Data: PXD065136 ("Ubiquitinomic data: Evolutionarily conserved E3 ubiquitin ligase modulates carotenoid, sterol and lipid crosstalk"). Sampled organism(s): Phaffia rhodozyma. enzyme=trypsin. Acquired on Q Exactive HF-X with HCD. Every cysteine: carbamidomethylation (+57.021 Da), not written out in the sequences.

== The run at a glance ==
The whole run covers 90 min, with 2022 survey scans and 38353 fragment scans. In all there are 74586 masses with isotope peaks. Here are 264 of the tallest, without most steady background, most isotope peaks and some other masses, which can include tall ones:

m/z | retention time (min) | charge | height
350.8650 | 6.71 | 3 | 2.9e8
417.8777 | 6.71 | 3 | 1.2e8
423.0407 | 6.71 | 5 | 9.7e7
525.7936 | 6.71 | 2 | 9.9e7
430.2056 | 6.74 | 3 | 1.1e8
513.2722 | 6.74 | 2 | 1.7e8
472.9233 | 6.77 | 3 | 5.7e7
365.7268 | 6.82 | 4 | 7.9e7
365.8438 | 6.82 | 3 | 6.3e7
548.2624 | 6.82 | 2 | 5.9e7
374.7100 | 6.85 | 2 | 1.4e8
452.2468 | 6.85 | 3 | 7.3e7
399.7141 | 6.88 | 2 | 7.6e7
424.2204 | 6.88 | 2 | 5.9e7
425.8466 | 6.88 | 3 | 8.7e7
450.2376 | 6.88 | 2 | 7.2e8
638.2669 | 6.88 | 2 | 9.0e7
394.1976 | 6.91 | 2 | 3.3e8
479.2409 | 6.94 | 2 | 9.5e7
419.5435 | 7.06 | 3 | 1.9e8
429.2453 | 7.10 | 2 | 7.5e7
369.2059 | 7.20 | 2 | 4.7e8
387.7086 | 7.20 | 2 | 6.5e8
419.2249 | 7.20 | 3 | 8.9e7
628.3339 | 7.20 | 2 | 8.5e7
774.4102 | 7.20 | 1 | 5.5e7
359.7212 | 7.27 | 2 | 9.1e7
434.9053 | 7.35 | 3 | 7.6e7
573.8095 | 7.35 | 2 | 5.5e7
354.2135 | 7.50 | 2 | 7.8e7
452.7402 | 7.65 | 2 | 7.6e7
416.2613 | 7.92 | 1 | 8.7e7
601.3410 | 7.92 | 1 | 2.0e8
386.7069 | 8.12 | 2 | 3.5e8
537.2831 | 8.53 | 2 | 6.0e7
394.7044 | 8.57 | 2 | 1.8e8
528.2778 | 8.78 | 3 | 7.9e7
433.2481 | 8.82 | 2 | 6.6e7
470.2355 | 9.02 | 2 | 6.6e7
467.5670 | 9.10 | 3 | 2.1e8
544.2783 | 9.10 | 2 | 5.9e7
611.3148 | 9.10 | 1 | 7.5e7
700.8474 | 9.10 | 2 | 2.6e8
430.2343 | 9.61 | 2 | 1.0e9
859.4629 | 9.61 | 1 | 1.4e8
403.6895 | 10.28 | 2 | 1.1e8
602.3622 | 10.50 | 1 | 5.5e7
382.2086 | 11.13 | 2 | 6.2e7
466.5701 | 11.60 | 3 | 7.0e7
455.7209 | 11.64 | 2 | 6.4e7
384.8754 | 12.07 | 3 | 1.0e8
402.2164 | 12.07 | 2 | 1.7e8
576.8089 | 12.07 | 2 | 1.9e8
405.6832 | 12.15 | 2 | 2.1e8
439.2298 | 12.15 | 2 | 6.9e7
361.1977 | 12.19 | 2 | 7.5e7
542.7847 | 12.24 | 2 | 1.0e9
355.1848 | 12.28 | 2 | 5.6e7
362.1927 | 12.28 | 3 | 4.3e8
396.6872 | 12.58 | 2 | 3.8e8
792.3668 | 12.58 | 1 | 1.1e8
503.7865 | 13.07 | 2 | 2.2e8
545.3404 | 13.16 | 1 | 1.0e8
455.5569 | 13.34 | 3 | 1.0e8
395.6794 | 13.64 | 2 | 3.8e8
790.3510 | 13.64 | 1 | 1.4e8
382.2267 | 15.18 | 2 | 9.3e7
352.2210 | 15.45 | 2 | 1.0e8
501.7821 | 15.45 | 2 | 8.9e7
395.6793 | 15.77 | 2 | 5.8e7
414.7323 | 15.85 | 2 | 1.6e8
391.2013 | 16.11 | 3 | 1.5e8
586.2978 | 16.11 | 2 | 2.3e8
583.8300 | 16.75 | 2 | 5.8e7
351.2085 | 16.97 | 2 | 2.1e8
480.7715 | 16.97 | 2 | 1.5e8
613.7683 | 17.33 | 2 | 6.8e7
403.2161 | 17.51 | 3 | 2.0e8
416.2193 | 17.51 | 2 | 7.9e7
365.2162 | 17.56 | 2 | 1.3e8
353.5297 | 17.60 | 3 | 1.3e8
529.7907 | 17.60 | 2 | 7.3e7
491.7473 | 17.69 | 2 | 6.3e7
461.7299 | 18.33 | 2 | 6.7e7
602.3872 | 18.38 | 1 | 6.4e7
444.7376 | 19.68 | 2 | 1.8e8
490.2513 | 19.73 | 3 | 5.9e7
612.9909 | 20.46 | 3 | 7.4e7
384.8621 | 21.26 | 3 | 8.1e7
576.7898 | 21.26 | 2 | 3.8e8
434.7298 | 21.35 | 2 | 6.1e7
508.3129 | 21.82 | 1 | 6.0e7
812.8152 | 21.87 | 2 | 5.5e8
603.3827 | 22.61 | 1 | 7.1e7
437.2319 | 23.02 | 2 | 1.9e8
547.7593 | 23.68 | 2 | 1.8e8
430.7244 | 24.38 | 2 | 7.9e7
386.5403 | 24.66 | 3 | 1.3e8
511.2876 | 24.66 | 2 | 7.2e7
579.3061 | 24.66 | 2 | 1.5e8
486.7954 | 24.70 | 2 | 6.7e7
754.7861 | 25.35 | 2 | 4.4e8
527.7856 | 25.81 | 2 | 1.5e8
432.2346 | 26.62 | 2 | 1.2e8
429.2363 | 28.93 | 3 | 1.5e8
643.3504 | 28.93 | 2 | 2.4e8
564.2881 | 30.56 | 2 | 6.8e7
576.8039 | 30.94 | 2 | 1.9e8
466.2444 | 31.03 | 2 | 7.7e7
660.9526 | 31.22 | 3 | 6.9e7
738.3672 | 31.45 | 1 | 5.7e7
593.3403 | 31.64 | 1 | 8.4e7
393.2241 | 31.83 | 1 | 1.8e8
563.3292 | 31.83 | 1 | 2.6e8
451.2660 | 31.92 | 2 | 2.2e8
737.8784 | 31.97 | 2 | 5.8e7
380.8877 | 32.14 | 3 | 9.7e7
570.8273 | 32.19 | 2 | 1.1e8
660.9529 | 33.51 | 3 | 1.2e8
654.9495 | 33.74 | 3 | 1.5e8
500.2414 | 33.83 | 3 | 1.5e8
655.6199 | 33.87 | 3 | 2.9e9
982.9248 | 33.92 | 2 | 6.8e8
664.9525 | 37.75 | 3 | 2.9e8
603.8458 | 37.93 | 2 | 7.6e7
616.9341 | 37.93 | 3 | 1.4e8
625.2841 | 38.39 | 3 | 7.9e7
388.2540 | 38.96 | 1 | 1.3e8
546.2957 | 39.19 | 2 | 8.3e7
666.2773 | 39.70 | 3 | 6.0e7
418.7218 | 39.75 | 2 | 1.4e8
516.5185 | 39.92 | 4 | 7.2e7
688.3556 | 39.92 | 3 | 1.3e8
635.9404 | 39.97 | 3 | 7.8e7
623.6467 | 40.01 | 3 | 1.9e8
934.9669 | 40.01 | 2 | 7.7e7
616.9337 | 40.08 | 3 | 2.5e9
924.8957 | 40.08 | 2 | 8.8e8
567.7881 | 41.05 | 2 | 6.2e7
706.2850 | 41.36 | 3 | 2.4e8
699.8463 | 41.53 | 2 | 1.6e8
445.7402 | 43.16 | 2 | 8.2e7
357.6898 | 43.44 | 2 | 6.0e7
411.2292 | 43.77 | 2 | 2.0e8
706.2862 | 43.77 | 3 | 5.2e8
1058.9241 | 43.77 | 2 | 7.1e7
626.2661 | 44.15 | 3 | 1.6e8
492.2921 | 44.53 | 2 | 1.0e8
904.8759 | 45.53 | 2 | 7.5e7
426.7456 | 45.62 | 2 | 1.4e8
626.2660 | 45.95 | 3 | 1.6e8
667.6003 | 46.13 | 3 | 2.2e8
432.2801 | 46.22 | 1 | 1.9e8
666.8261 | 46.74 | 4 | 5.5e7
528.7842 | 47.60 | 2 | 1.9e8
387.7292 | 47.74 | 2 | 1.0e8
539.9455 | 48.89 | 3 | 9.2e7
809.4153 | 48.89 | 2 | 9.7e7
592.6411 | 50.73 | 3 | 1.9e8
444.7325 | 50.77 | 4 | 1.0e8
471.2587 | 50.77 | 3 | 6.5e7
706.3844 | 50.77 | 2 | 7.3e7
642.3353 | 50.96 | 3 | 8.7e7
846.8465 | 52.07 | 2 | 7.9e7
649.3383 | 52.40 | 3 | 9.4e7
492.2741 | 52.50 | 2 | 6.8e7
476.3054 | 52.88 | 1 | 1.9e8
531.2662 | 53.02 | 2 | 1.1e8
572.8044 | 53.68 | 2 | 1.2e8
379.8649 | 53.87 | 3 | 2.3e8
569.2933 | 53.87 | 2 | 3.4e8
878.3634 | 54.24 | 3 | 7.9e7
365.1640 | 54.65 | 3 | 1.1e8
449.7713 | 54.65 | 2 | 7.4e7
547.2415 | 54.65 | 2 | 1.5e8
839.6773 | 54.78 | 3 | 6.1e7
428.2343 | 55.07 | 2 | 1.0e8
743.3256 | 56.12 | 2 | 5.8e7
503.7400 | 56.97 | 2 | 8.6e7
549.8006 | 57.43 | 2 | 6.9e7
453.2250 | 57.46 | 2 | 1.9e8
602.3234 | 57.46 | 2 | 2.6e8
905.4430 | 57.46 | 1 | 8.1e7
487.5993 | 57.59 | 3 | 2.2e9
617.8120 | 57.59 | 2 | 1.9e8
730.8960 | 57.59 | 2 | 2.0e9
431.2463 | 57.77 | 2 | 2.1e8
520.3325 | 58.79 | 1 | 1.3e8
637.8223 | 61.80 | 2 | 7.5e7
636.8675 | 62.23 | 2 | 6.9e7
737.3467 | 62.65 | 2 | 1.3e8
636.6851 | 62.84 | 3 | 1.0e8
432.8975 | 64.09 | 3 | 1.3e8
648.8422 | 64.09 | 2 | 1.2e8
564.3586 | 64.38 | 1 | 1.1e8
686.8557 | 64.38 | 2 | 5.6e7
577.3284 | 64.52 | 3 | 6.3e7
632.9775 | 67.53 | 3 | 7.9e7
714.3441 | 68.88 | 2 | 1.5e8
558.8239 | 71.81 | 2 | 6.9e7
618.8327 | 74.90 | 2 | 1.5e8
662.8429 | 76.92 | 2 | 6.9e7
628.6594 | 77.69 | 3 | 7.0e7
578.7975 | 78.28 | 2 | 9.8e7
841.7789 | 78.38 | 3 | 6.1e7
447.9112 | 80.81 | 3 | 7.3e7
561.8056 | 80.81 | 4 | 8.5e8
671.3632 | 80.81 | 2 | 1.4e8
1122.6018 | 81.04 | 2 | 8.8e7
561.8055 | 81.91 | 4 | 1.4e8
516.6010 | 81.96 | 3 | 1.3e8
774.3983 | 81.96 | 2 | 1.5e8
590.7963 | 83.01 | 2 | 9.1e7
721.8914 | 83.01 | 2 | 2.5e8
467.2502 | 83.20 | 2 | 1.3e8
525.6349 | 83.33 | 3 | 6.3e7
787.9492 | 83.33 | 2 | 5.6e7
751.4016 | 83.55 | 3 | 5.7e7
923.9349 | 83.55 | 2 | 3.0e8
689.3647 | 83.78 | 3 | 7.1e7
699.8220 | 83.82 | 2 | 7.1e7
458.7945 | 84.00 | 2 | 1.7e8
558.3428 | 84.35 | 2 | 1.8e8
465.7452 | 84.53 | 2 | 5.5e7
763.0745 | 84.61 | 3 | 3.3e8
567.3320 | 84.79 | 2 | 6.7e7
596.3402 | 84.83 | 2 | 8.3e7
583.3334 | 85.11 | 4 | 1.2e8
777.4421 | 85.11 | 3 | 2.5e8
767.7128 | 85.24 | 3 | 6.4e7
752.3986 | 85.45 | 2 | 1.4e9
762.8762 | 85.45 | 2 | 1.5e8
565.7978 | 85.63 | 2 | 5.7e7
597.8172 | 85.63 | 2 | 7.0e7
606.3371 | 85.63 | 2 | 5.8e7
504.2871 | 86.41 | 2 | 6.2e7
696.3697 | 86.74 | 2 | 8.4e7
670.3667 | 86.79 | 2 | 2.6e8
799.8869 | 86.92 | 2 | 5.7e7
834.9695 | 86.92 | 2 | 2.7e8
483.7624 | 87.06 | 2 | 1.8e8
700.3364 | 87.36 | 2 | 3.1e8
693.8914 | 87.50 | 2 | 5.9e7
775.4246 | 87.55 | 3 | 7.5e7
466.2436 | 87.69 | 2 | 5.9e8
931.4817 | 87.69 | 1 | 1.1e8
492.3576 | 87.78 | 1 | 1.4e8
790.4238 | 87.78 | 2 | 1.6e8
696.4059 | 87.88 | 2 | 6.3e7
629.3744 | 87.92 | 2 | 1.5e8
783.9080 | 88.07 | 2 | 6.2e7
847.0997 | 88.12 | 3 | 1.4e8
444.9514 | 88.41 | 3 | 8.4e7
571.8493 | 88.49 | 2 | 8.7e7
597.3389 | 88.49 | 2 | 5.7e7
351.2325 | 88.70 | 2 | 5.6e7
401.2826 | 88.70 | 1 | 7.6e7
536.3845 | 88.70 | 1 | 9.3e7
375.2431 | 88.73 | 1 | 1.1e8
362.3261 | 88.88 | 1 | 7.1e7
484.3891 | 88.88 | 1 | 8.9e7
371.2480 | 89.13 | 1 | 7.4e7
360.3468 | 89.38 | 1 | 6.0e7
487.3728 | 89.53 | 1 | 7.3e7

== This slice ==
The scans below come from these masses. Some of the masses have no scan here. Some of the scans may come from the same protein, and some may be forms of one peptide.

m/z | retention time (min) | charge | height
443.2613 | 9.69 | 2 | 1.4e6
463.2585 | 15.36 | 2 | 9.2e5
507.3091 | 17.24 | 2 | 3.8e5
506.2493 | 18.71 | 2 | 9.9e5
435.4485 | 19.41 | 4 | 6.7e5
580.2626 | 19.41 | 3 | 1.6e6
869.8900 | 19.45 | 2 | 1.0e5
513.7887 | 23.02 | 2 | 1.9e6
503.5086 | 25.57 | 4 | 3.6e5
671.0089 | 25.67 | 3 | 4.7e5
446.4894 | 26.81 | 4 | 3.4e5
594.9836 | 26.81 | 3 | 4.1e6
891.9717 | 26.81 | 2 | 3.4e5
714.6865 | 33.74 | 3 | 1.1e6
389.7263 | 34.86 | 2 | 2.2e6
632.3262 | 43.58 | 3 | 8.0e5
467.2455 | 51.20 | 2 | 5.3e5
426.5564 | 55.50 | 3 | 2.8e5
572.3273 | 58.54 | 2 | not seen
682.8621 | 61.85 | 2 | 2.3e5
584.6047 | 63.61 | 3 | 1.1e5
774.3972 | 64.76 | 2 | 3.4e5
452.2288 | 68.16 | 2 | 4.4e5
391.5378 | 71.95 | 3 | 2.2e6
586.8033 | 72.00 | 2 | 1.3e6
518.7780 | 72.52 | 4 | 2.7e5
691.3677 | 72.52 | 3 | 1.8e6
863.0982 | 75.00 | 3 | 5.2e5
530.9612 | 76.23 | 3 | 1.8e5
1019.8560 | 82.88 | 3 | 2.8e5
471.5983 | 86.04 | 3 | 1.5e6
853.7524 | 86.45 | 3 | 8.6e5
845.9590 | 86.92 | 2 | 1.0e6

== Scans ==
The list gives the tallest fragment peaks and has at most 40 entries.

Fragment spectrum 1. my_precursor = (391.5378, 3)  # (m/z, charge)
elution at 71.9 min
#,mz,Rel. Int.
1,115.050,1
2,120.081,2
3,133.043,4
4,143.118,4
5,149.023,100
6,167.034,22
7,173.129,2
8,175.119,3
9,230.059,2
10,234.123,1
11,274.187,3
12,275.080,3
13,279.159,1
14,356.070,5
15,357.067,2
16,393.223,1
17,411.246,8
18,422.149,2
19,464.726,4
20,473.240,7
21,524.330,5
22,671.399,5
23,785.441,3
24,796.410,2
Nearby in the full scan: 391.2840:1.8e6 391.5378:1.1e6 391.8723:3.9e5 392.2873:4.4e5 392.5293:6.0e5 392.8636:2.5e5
Top candidate: GGLCNFLHVR
Est. probability: 99%
From: Rna-binding domain-containing protein (A0A0F7SKQ7, Phaffia rhodozyma)
Assigned peaks:
y1: 175.119
y2: 274.187
y3: 411.246
y4: 524.330
y5: 671.399
y6: 785.441
y6 2+: 393.223
y7 2+: 473.240
b2: 115.050
y7-NH3 2+: 464.726
CNF internal: 422.149
F immonium: 120.081
C(cam) immonium: 133.043

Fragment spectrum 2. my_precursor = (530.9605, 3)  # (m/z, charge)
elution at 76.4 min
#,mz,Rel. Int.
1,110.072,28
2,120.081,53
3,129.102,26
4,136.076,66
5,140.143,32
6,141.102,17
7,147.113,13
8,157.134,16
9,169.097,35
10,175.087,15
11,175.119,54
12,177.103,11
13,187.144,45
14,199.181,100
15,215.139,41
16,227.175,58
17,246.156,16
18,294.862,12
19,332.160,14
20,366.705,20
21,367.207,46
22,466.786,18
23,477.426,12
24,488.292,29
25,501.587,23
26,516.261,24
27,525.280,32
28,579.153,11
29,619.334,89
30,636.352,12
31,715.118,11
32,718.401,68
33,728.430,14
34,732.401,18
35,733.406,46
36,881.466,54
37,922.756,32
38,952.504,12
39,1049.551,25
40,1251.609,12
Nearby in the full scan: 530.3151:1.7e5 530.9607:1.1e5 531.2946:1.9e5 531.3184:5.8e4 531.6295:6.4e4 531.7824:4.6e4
Top candidate: LLISDPAYVMK(gg)AR
Est. probability: 99%
From: Uncharacterized conserved protein, contains WD40 repeats (A0A0F7SMI6, Phaffia rhodozyma)
Assigned peaks:
y1: 175.119
y2: 246.156
y3: 488.292
y4: 619.334
y5: 718.401
y6: 881.466
y7: 952.504
y8: 1049.551
y8 2+: 525.280
y10: 1251.609
b2: 227.175
a2: 199.181
PA-CO internal: 141.102
PA internal: 169.097
PAY internal: 332.160
Y immonium: 136.076

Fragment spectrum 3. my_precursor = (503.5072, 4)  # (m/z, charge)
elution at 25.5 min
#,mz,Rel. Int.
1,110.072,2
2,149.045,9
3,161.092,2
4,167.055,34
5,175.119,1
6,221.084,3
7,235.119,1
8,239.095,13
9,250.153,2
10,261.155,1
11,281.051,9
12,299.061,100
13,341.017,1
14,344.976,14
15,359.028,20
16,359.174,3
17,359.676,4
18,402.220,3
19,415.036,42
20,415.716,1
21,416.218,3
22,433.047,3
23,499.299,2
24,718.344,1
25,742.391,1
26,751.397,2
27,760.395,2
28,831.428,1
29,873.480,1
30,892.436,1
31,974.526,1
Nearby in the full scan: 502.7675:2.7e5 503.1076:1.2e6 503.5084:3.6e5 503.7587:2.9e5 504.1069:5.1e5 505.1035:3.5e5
Top candidate: TSSPHPVGHHTLSSSPLNR
Est. probability: 90%
From: Uncharacterized protein (A0A0F7STS2, Phaffia rhodozyma)
Assigned peaks:
y1: 175.119
y4: 499.299
y4 2+: 250.153
y7: 760.395
y8: 873.480
y9: 974.526
y14 2+: 751.397
y7-H2O: 742.391
a2: 161.092
H immonium: 110.072

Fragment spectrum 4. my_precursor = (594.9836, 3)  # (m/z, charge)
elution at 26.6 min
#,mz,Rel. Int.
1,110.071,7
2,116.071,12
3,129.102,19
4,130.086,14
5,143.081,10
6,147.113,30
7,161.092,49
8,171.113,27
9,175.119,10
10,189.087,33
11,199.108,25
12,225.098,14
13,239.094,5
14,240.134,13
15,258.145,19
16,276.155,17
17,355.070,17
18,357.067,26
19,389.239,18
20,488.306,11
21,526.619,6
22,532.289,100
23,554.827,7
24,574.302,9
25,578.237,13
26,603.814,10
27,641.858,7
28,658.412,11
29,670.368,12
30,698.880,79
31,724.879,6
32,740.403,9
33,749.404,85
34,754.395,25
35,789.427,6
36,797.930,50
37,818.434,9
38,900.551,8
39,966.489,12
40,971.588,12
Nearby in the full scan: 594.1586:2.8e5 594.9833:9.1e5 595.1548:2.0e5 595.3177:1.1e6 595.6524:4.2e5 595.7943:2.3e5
Top candidate: TSPTGGSSHAK(gg)GIVLEK
Est. probability: 99%
From: 40s ribosomal protein s23 (A0A0F7SK38, Phaffia rhodozyma)
Assigned peaks:
y1: 147.113
y2: 276.155
y3: 389.239
y4: 488.306
y6: 658.412
y7: 900.551
y8: 971.588
y9 2+: 554.827
y11 2+: 641.858
y12 2+: 670.368
y13 2+: 698.880
y14 2+: 749.404
y15 2+: 797.930
y15 3+: 532.289
b2: 189.087
b15 2+: 754.395
y1-H2O: 129.102
y1-NH3: 130.086
y14-H2O 2+: 740.403
a2: 161.092
a3: 258.145
GI internal: 171.113
PT internal: 199.108
SH internal: 225.098
H immonium: 110.071

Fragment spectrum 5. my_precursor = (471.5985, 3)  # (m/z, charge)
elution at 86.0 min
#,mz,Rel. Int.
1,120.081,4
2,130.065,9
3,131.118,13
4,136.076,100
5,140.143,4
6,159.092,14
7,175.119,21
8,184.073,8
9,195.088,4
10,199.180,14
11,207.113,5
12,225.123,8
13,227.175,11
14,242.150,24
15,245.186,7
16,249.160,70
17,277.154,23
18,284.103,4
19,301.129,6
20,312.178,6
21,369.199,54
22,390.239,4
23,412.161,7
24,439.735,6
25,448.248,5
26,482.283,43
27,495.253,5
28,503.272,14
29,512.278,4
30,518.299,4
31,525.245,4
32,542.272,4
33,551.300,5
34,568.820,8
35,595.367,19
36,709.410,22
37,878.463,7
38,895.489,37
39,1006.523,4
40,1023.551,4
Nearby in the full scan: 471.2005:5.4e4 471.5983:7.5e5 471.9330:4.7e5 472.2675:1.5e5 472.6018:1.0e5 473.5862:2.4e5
Top candidate: YLLQWNLLGHR
Est. probability: 99%
From: Uncharacterized conserved protein, contains WD40 repeats (A0A0F7SMI6, Phaffia rhodozyma)
Assigned peaks:
y1: 175.119
y2: 312.178
y3: 369.199
y4: 482.283
y5: 595.367
y6: 709.410
y7: 895.489
y7 2+: 448.248
y8: 1023.551
y8 2+: 512.278
y9 2+: 568.820
b2: 277.154
b3: 390.239
b4: 518.299
y7-NH3: 878.463
y7-NH3 2+: 439.735
y8-NH3: 1006.523
a2: 249.160
GH internal: 195.088
LL-CO internal: 199.180
LL internal: 227.175
LQ internal: 242.150
WN internal: 301.129
LQWN internal: 542.272
Y immonium: 136.076
W immonium: 159.092

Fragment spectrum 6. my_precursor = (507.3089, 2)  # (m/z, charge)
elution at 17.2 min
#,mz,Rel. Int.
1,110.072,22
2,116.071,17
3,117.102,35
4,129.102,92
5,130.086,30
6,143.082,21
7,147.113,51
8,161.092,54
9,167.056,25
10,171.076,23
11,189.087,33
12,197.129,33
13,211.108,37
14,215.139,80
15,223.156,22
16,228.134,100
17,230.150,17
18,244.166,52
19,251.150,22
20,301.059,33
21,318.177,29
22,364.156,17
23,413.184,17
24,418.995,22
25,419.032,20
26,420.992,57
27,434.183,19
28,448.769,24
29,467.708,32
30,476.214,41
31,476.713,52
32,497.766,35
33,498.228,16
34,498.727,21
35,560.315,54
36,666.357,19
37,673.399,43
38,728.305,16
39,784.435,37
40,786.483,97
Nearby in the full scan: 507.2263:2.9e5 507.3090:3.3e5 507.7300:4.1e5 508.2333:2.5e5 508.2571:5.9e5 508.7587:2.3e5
Top candidate: VQLIK(gg)NGK
Est. probability: 99%
From: 40s ribosomal protein s23 (A0A0F7SK38, Phaffia rhodozyma)
Assigned peaks:
y1: 147.113
y3: 318.177
y4: 560.315
y5: 673.399
y6: 786.483
b2: 228.134
y1-H2O: 129.102
y1-NH3: 130.086
b2-NH3: 211.108

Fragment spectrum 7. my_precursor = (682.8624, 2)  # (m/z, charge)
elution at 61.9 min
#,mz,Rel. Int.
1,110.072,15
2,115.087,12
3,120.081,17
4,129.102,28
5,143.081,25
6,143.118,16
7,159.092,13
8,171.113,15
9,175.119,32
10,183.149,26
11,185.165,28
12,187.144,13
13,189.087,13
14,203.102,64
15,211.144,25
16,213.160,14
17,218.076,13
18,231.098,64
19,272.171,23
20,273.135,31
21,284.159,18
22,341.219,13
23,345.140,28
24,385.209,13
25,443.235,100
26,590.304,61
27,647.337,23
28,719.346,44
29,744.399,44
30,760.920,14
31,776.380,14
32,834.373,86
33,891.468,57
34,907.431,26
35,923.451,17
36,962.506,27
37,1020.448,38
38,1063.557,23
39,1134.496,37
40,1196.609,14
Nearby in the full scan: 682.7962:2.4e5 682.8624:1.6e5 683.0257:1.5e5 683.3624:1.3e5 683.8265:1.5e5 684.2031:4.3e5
Top candidate: STLTAFGTTGGPVR
Est. probability: 90%
From: Uncharacterized conserved protein, contains WD40 repeats (A0A0F7SMI6, Phaffia rhodozyma)
Assigned peaks:
y1: 175.119
y8: 744.399
y9: 891.468
y10: 962.506
y11: 1063.557
b2: 189.087
b3-H2O: 284.159
b4-H2O: 385.209
F immonium: 120.081
Probable second peptide in the scan: TENWDEFPNGR [z=2] - b2 231.098, b3 345.140, y4 443.235, y5 590.304, y6 719.346, y7 834.373, y8 1020.448, y9 1134.496

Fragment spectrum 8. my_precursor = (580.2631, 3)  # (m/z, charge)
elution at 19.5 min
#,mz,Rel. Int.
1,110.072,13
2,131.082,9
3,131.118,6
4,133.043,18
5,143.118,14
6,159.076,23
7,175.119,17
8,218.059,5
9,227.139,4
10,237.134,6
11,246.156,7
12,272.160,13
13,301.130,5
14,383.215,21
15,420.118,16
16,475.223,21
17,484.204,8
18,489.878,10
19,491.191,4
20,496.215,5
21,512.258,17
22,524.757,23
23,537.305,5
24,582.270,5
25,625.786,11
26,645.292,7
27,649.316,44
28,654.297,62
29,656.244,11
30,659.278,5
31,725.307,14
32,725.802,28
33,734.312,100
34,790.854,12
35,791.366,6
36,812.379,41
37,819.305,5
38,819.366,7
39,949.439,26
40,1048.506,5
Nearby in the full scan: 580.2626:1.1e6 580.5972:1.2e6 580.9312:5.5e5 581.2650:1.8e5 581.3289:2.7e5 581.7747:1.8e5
Top candidate: TGICGSDVHYHEHAR
Est. probability: 99%
From: Xylitol dehydrogenase (A0A0F7SVF3, Phaffia rhodozyma)
Assigned peaks:
y1: 175.119
y2: 246.156
y3: 383.215
y4: 512.258
y5: 649.316
y6: 812.379
y7: 949.439
y7 2+: 475.223
y8: 1048.506
y8 2+: 524.757
y9 2+: 582.270
y10 2+: 625.786
y11 2+: 654.297
y12 2+: 734.312
y12 3+: 489.878
y13 2+: 790.854
y14 2+: 819.366
b2: 159.076
b3: 272.160
y11-H2O 2+: 645.292
y12-H2O 2+: 725.307
y12-NH3 2+: 725.802
a2: 131.082
CG internal: 218.059
VH internal: 237.134
HY internal: 301.130
CGSD internal: 420.118
H immonium: 110.072
C(cam) immonium: 133.043

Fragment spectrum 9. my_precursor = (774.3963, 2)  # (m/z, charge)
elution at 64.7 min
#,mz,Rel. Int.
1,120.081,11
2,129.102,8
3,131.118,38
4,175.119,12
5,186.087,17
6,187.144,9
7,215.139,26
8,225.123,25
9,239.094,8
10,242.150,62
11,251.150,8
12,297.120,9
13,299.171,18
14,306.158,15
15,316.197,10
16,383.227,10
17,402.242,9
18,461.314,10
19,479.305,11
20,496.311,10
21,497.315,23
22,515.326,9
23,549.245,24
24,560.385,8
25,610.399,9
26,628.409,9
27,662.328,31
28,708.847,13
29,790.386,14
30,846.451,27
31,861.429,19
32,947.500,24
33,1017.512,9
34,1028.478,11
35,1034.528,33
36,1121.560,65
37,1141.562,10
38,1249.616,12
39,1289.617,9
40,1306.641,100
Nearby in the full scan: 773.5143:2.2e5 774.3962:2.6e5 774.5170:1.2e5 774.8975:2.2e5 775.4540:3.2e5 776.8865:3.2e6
Top candidate: LQGQSSTAIINEMR
Est. probability: 99%
From: Eukaryotic translation initiation factor 6 (TIF6, A0A0F7SWB0, Phaffia rhodozyma)
Assigned peaks:
y1: 175.119
y2: 306.158
y4: 549.245
y5: 662.328
y7: 846.451
y8: 947.500
y9: 1034.528
y10: 1121.560
y11: 1249.616
y12: 1306.641
b2: 242.150
b3: 299.171
y12-NH3: 1289.617
y13-H2O 2+: 708.847
b2-NH3: 225.123
QG internal: 186.087

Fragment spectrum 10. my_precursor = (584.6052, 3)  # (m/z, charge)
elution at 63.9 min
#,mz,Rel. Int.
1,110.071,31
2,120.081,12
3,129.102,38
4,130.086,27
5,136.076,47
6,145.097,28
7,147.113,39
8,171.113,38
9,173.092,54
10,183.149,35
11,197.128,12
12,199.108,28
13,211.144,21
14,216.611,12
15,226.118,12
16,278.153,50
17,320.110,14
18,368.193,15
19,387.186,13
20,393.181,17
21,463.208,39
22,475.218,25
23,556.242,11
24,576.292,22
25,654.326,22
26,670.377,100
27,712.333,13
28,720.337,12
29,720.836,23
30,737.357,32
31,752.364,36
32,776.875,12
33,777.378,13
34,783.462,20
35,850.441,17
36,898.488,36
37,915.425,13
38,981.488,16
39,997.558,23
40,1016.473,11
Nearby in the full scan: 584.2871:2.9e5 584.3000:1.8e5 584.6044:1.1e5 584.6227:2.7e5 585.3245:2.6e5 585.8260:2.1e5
Top candidate: VNCSFYYK(gg)IGACR
Est. probability: 90%
From: Rna-binding domain-containing protein (A0A0F7SKQ7, Phaffia rhodozyma)
Assigned peaks:
y4: 463.208
y5: 576.292
y7: 981.488
F immonium: 120.081
Y immonium: 136.076
Probable second peptide in the scan: TPLSAAGHTYPVYDMK [z=3] - y1 147.113, b2 199.108, y2 278.153, y3 393.181, y4 556.242, y6 752.364, y7 915.425, y8 1016.473

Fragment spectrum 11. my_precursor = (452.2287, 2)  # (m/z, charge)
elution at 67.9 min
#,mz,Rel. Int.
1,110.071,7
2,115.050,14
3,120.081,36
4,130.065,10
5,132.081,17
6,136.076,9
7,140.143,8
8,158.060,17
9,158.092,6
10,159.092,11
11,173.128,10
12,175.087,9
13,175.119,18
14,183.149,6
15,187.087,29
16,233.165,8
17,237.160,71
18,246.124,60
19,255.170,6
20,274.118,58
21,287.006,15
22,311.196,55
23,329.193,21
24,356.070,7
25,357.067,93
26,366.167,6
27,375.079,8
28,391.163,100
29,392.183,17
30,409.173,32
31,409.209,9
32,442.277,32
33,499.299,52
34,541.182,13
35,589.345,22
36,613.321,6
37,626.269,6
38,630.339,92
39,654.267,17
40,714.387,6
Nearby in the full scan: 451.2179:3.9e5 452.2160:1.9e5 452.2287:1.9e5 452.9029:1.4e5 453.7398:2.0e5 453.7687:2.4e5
Top candidate: SWMGPLGR
Est. probability: 85%
Other possibilities: another sequence or form, probability 15%
From: Nucleoporin Nup88 (A0A0F7SL60, Phaffia rhodozyma)
Assigned peaks:
y1: 175.119
y4: 442.277
y5: 499.299
y6: 630.339
b2: 274.118
y1-NH3: 158.092
a2: 246.124
W immonium: 159.092

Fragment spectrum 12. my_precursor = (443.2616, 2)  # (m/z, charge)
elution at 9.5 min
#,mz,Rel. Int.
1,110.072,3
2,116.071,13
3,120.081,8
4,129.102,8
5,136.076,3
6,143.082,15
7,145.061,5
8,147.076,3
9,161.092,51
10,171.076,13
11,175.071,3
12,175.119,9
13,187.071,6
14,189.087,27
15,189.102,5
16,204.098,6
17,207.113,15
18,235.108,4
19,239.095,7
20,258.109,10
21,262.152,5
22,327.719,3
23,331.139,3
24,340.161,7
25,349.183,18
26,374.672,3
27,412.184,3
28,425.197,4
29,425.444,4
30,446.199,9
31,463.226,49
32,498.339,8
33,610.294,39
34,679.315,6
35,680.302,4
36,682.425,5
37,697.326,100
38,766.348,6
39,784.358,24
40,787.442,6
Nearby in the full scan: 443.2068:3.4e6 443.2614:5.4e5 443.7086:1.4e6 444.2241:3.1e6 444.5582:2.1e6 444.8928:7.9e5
Top candidate: unassigned

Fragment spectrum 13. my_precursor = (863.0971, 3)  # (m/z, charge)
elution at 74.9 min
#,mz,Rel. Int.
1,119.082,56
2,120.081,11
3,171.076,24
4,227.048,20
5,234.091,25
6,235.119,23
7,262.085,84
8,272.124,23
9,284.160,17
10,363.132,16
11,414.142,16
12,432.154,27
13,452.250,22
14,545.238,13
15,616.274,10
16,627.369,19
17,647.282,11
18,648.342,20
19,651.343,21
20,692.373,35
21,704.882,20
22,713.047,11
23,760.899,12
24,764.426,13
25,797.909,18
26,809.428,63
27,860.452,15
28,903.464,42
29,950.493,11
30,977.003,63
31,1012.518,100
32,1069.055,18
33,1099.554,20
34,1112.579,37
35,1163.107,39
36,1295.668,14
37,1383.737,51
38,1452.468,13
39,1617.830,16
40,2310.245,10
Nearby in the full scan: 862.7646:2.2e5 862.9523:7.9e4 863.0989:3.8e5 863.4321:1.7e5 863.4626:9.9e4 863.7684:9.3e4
Top candidate: TCTSLAFSTPHPGQSHLLAQGFTK isolated at M+1
Est. probability: 99%
From: Uncharacterized conserved protein, contains WD40 repeats (A0A0F7SMI6, Phaffia rhodozyma)
Assigned peaks:
y4: 452.250
y6: 651.343
y7: 764.426
y13: 1383.737
y13 2+: 692.373
y14 2+: 760.899
y15: 1617.830
y15 2+: 809.428
y17 2+: 903.464
y18 2+: 977.003
y19 2+: 1012.518
y20 2+: 1069.055
y21 2+: 1112.579
y22 2+: 1163.107
b2: 262.085
b3: 363.132
b4-H2O: 432.154
b5-H2O: 545.238
b6-H2O: 616.274
a2: 234.091
PH internal: 235.119
F immonium: 120.081

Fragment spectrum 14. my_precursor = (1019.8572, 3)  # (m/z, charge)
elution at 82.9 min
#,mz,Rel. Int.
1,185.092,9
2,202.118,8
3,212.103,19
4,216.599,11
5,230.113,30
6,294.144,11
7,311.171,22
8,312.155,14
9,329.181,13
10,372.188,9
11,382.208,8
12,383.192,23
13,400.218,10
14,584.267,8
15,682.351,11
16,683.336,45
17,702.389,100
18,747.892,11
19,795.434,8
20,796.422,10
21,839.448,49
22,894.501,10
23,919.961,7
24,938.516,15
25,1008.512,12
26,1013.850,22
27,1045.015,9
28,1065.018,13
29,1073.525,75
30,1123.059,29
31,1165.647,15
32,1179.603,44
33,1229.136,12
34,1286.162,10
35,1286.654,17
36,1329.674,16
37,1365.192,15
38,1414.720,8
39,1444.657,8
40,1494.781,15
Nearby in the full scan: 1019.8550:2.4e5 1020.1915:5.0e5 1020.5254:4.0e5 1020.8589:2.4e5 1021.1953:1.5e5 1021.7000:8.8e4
Top candidate: QTVASNVLVGSYCALSNQGGLVHPK(gg)TSR
Est. probability: 99%
From: Eukaryotic translation initiation factor 6 (TIF6, A0A0F7SWB0, Phaffia rhodozyma)
Assigned peaks:
y5: 702.389
y6: 839.448
y7: 938.516
y10: 1165.647
y13: 1494.781
y13 2+: 747.892
y16 2+: 919.961
y18 2+: 1045.015
y19 2+: 1073.525
y20 2+: 1123.059
y21 2+: 1179.603
y22 2+: 1229.136
y23 2+: 1286.162
y24 2+: 1329.674
y25 2+: 1365.192
y26 2+: 1414.720
b2: 230.113
b3: 329.181
b4: 400.218
y19-NH3 2+: 1065.018
b2-H2O: 212.103
b3-H2O: 311.171
b3-NH3: 312.155
b4-H2O: 382.208
b4-NH3: 383.192
b6-NH3: 584.267
b7-H2O: 682.351
b7-NH3: 683.336
b8-H2O: 795.434
b8-NH3: 796.422
b9-H2O: 894.501
a2: 202.118
p-H2O 3+: 1013.850
VASN internal: 372.188
y23 2+ isotope: 1286.654

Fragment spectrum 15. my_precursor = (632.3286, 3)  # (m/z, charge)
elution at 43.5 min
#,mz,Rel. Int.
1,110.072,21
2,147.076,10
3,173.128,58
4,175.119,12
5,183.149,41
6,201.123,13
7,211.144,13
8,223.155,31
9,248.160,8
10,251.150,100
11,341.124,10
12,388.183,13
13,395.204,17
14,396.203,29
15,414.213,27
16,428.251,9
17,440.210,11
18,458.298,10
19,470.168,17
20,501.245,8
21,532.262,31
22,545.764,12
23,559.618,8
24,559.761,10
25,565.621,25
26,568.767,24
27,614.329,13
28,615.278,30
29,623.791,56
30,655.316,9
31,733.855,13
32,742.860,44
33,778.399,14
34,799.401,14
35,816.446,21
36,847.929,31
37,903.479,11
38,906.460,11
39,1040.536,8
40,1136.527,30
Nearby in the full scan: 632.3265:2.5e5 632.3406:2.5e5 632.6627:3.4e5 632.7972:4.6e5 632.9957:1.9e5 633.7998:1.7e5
Top candidate: SIPIGSYHHSPSSSPLTK
Est. probability: 90%
From: Nucleoporin Nup88 (A0A0F7SL60, Phaffia rhodozyma)
Assigned peaks:
y2: 248.160
y4: 458.298
y8: 816.446
y9: 903.479
y10: 1040.536
y14 2+: 742.860
y15 2+: 799.401
y16 2+: 847.929
y16 3+: 565.621
b2: 201.123
y14-H2O 2+: 733.855
a2: 173.128
PIGSYH internal: 655.316
H immonium: 110.072

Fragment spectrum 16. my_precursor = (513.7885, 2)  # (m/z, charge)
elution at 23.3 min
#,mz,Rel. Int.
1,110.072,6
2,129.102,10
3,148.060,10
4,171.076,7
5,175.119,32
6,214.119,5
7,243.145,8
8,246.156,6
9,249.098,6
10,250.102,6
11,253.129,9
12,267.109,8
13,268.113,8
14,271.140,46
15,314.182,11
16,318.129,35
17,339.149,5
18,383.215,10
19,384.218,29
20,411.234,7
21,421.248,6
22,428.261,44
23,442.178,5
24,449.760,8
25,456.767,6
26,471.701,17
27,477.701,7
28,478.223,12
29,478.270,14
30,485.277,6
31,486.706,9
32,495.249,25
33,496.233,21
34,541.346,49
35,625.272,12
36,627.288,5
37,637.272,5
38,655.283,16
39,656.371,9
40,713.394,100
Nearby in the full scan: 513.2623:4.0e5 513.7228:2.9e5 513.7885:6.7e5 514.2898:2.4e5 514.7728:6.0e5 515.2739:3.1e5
Top candidate: AK(gg)GDIPGVR
Est. probability: 99%
From: 40s ribosomal protein s23 (A0A0F7SK38, Phaffia rhodozyma)
Assigned peaks:
y1: 175.119
y4: 428.261
y5: 541.346
y6: 656.371
y7: 713.394
y8 2+: 478.270
b2: 314.182
y4-NH3: 411.234

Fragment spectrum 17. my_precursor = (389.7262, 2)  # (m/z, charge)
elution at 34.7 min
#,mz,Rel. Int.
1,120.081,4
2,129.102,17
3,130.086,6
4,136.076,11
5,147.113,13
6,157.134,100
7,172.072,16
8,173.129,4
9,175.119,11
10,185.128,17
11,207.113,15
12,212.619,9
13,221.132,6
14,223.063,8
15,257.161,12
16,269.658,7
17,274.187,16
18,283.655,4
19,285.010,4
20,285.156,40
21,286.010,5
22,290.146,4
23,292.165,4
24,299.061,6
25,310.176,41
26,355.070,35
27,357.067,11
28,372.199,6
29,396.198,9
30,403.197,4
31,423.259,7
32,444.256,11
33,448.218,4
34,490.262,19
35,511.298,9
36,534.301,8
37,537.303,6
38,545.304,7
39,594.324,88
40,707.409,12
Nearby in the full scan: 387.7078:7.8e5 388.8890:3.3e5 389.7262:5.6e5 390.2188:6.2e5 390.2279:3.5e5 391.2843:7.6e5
Top candidate: ALGNIYK
Est. probability: 99%
From: 40s ribosomal protein s23 (A0A0F7SK38, Phaffia rhodozyma)
Assigned peaks:
y1: 147.113
y2: 310.176
y3: 423.259
y4: 537.303
y5: 594.324
y6: 707.409
b2: 185.128
y1-H2O: 129.102
y1-NH3: 130.086
y2-H2O: 292.165
a2: 157.134
GN internal: 172.072
LGN internal: 285.156
GNIY internal: 448.218
Y immonium: 136.076

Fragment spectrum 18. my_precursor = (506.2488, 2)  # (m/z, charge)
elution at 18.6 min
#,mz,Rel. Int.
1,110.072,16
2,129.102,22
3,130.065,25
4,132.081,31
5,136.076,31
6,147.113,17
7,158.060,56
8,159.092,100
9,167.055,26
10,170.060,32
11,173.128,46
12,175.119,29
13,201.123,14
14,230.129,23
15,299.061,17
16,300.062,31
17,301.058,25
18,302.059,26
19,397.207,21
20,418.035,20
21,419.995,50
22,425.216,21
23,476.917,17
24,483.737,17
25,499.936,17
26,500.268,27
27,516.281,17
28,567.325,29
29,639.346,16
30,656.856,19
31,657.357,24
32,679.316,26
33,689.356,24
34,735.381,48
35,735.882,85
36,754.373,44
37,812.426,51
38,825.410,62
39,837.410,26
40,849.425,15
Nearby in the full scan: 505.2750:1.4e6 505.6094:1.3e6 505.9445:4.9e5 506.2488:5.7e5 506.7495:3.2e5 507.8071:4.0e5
Top candidate: WADK(gg)SYK
Est. probability: 99%
From: 40s ribosomal protein s23 (A0A0F7SK38, Phaffia rhodozyma)
Assigned peaks:
y1: 147.113
y3: 397.207
y4: 639.346
y5: 754.373
y6: 825.410
y1-H2O: 129.102
a2: 230.129
Y immonium: 136.076
W immonium: 159.092

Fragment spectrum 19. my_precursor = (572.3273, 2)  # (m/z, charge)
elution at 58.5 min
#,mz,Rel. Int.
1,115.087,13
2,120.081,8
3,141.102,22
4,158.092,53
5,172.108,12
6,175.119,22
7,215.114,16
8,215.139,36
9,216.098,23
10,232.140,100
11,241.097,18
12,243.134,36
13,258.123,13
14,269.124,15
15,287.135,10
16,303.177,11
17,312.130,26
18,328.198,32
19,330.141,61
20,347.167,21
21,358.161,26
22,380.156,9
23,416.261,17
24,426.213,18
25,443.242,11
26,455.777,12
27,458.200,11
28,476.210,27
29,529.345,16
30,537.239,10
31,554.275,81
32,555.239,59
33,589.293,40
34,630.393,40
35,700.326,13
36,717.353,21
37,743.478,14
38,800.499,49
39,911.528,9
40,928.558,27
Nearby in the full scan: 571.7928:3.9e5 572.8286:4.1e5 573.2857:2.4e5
Top candidate: TNQGLTLLQR
Est. probability: 99%
From: Uncharacterized conserved protein, contains WD40 repeats (A0A0F7SMI6, Phaffia rhodozyma)
Assigned peaks:
y1: 175.119
y2: 303.177
y3: 416.261
y4: 529.345
y5: 630.393
y6: 743.478
y7: 800.499
y8: 928.558
b2: 216.098
y1-NH3: 158.092
y8-NH3: 911.528
y8-H2O 2+: 455.777

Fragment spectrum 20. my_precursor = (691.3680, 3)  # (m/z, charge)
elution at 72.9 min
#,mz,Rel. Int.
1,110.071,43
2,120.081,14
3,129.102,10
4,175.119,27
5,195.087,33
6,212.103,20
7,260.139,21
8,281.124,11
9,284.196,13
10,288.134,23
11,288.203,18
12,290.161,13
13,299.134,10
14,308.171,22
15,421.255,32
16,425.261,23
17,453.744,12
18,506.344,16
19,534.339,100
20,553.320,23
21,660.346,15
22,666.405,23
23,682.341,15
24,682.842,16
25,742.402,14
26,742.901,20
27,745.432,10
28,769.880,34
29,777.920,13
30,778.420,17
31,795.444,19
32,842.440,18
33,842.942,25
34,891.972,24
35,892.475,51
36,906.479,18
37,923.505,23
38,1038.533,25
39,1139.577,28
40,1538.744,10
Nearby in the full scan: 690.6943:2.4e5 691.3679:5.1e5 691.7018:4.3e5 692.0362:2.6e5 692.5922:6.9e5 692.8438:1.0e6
Top candidate: HGLLLPNSTTDQELQHLR
Est. probability: 99%
From: Eukaryotic translation initiation factor 6 (TIF6, A0A0F7SWB0, Phaffia rhodozyma)
Assigned peaks:
y1: 175.119
y2: 288.203
y3: 425.261
y4: 553.320
y5: 666.405
y6: 795.444
y7: 923.505
y8: 1038.533
y9: 1139.577
y13: 1538.744
y13 2+: 769.880
b2: 195.087
b3: 308.171
b4: 421.255
b5: 534.339
b7: 745.432
y6-NH3: 778.420
y7-NH3: 906.479
y7-NH3 2+: 453.744
b3-H2O: 290.161
a5: 506.344
PN internal: 212.103
PNS-H2O internal: 281.124
GLL internal: 284.196
PNS internal: 299.134
H immonium: 110.071

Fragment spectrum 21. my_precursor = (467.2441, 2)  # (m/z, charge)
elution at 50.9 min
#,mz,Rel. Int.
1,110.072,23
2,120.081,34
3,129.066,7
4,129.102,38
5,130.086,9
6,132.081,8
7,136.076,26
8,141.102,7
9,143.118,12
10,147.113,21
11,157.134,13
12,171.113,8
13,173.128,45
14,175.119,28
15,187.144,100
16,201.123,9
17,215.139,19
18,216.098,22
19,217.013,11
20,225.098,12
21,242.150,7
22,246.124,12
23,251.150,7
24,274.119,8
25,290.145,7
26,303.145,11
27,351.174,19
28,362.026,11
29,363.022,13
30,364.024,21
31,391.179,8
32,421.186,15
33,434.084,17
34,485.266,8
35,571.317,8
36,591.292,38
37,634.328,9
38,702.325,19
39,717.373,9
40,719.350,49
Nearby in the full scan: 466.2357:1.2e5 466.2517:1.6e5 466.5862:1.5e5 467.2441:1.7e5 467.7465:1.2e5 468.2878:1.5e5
Top candidate: TLQGLMDR
Est. probability: 99%
From: Nucleoporin Nup88 (A0A0F7SL60, Phaffia rhodozyma)
Assigned peaks:
y1: 175.119
y2: 290.145
y3: 421.186
y5: 591.292
y6: 719.350
b2: 215.139
y6-NH3: 702.325
y6-H2O 2+: 351.174
a2: 187.144

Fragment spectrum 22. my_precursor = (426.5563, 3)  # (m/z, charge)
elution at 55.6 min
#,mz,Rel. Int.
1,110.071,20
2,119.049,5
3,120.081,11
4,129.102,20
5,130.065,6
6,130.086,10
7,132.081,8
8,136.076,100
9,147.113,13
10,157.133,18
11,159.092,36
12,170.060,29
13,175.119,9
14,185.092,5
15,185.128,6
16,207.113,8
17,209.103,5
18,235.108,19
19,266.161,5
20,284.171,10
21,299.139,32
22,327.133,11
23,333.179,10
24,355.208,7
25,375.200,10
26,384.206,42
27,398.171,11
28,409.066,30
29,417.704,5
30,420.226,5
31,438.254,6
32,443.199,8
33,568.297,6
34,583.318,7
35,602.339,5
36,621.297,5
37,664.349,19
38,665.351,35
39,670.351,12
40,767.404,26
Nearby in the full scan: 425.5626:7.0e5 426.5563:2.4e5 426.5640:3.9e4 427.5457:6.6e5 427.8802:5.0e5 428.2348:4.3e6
Top candidate: YYALPSDIAHK
Est. probability: 99%
From: Xylitol dehydrogenase (A0A0F7SVF3, Phaffia rhodozyma)
Assigned peaks:
y1: 147.113
y2: 284.171
y3: 355.208
y5: 583.318
y6: 670.351
y7: 767.404
y7 2+: 384.206
b2: 327.133
b3: 398.171
y1-H2O: 129.102
y1-NH3: 130.086
y2-H2O: 266.161
y7-H2O 2+: 375.200
a2: 299.139
AL-CO internal: 157.133
PS internal: 185.092
AL internal: 185.128
YA-CO internal: 207.113
AH internal: 209.103
YA internal: 235.108
PSDIAH internal: 621.297
H immonium: 110.071
Y immonium: 136.076

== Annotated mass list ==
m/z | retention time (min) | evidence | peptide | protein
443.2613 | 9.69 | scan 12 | unlabelled | -
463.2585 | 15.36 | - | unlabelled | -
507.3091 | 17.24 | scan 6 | VQLIK(gg)NGK | 40s ribosomal protein s23 (A0A0F7SK38)
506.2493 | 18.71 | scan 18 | WADK(gg)SYK | 40s ribosomal protein s23 (A0A0F7SK38)
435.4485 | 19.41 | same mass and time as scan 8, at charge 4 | TGICGSDVHYHEHAR | Xylitol dehydrogenase (A0A0F7SVF3)
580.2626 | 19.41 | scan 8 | TGICGSDVHYHEHAR | Xylitol dehydrogenase (A0A0F7SVF3)
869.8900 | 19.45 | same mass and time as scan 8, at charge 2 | TGICGSDVHYHEHAR | Xylitol dehydrogenase (A0A0F7SVF3)
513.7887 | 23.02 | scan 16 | AK(gg)GDIPGVR | 40s ribosomal protein s23 (A0A0F7SK38)
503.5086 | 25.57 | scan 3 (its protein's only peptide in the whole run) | TSSPHPVGHHTLSSSPLNR | Uncharacterized protein (A0A0F7STS2) (rests on one peptide)
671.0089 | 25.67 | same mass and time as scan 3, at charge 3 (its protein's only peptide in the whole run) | TSSPHPVGHHTLSSSPLNR | Uncharacterized protein (A0A0F7STS2) (rests on one peptide)
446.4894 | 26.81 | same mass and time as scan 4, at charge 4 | TSPTGGSSHAK(gg)GIVLEK | 40s ribosomal protein s23 (A0A0F7SK38)
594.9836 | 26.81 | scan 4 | TSPTGGSSHAK(gg)GIVLEK | 40s ribosomal protein s23 (A0A0F7SK38)
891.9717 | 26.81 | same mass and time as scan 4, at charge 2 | TSPTGGSSHAK(gg)GIVLEK | 40s ribosomal protein s23 (A0A0F7SK38)
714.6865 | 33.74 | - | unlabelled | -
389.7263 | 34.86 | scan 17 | ALGNIYK | 40s ribosomal protein s23 (A0A0F7SK38)
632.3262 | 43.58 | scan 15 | SIPIGSYHHSPSSSPLTK | Nucleoporin Nup88 (A0A0F7SL60)
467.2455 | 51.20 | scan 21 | TLQGLMDR | Nucleoporin Nup88 (A0A0F7SL60)
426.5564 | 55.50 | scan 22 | YYALPSDIAHK | Xylitol dehydrogenase (A0A0F7SVF3)
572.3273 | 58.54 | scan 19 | TNQGLTLLQR | Uncharacterized conserved protein, contains WD40 repeats (A0A0F7SMI6)
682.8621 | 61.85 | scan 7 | STLTAFGTTGGPVR | Uncharacterized conserved protein, contains WD40 repeats (A0A0F7SMI6)
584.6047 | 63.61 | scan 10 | VNCSFYYK(gg)IGACR | Rna-binding domain-containing protein (A0A0F7SKQ7)
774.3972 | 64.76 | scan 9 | LQGQSSTAIINEMR | TIF6
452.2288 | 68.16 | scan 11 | SWMGPLGR | Nucleoporin Nup88 (A0A0F7SL60)
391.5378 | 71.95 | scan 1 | GGLCNFLHVR | Rna-binding domain-containing protein (A0A0F7SKQ7)
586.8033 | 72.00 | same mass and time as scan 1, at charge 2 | GGLCNFLHVR | Rna-binding domain-containing protein (A0A0F7SKQ7)
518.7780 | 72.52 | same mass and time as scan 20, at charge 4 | HGLLLPNSTTDQELQHLR | TIF6
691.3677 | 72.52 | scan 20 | HGLLLPNSTTDQELQHLR | TIF6
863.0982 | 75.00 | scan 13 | TCTSLAFSTPHPGQSHLLAQGFTK isolated at M+1 | Uncharacterized conserved protein, contains WD40 repeats (A0A0F7SMI6)
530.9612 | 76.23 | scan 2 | LLISDPAYVMK(gg)AR | Uncharacterized conserved protein, contains WD40 repeats (A0A0F7SMI6)
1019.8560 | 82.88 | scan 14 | QTVASNVLVGSYCALSNQGGLVHPK(gg)TSR | TIF6
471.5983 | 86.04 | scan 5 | YLLQWNLLGHR | Uncharacterized conserved protein, contains WD40 repeats (A0A0F7SMI6)
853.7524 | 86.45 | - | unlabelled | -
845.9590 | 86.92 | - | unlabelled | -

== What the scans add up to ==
- Scans 1 and 10: 2 peptides of Rna-binding domain-containing protein (A0A0F7SKQ7, Phaffia rhodozyma). These scans cover residues 98-110 and 241-250 of its 339 residues.
- Scans 2, 5, 7, 13 and 19: 5 peptides of Uncharacterized conserved protein, contains WD40 repeats (A0A0F7SMI6, Phaffia rhodozyma). These scans cover residues 108-131, 317-330, 565-577, 894-903 and 942-952 of its 1097 residues.
- Scans 4, 6, 16, 17 and 18: 5 peptides of 40s ribosomal protein s23 (A0A0F7SK38, Phaffia rhodozyma). These scans cover residues 57-63, 66-89, 107-114 and 146-154 of its 178 residues.
- Scans 8 and 22: 2 peptides of Xylitol dehydrogenase (A0A0F7SVF3, Phaffia rhodozyma). These scans cover residues 73-87 and 164-174 of its 407 residues.
- Scans 9, 14 and 20: 3 peptides of Eukaryotic translation initiation factor 6 (TIF6, A0A0F7SWB0, Phaffia rhodozyma). These scans cover residues 68-85, 140-167 and 224-237 of its 245 residues.
- Scans 11, 15 and 21: 3 peptides of Nucleoporin Nup88 (A0A0F7SL60, Phaffia rhodozyma). These scans cover residues 136-153, 495-502 and 741-748 of its 860 residues.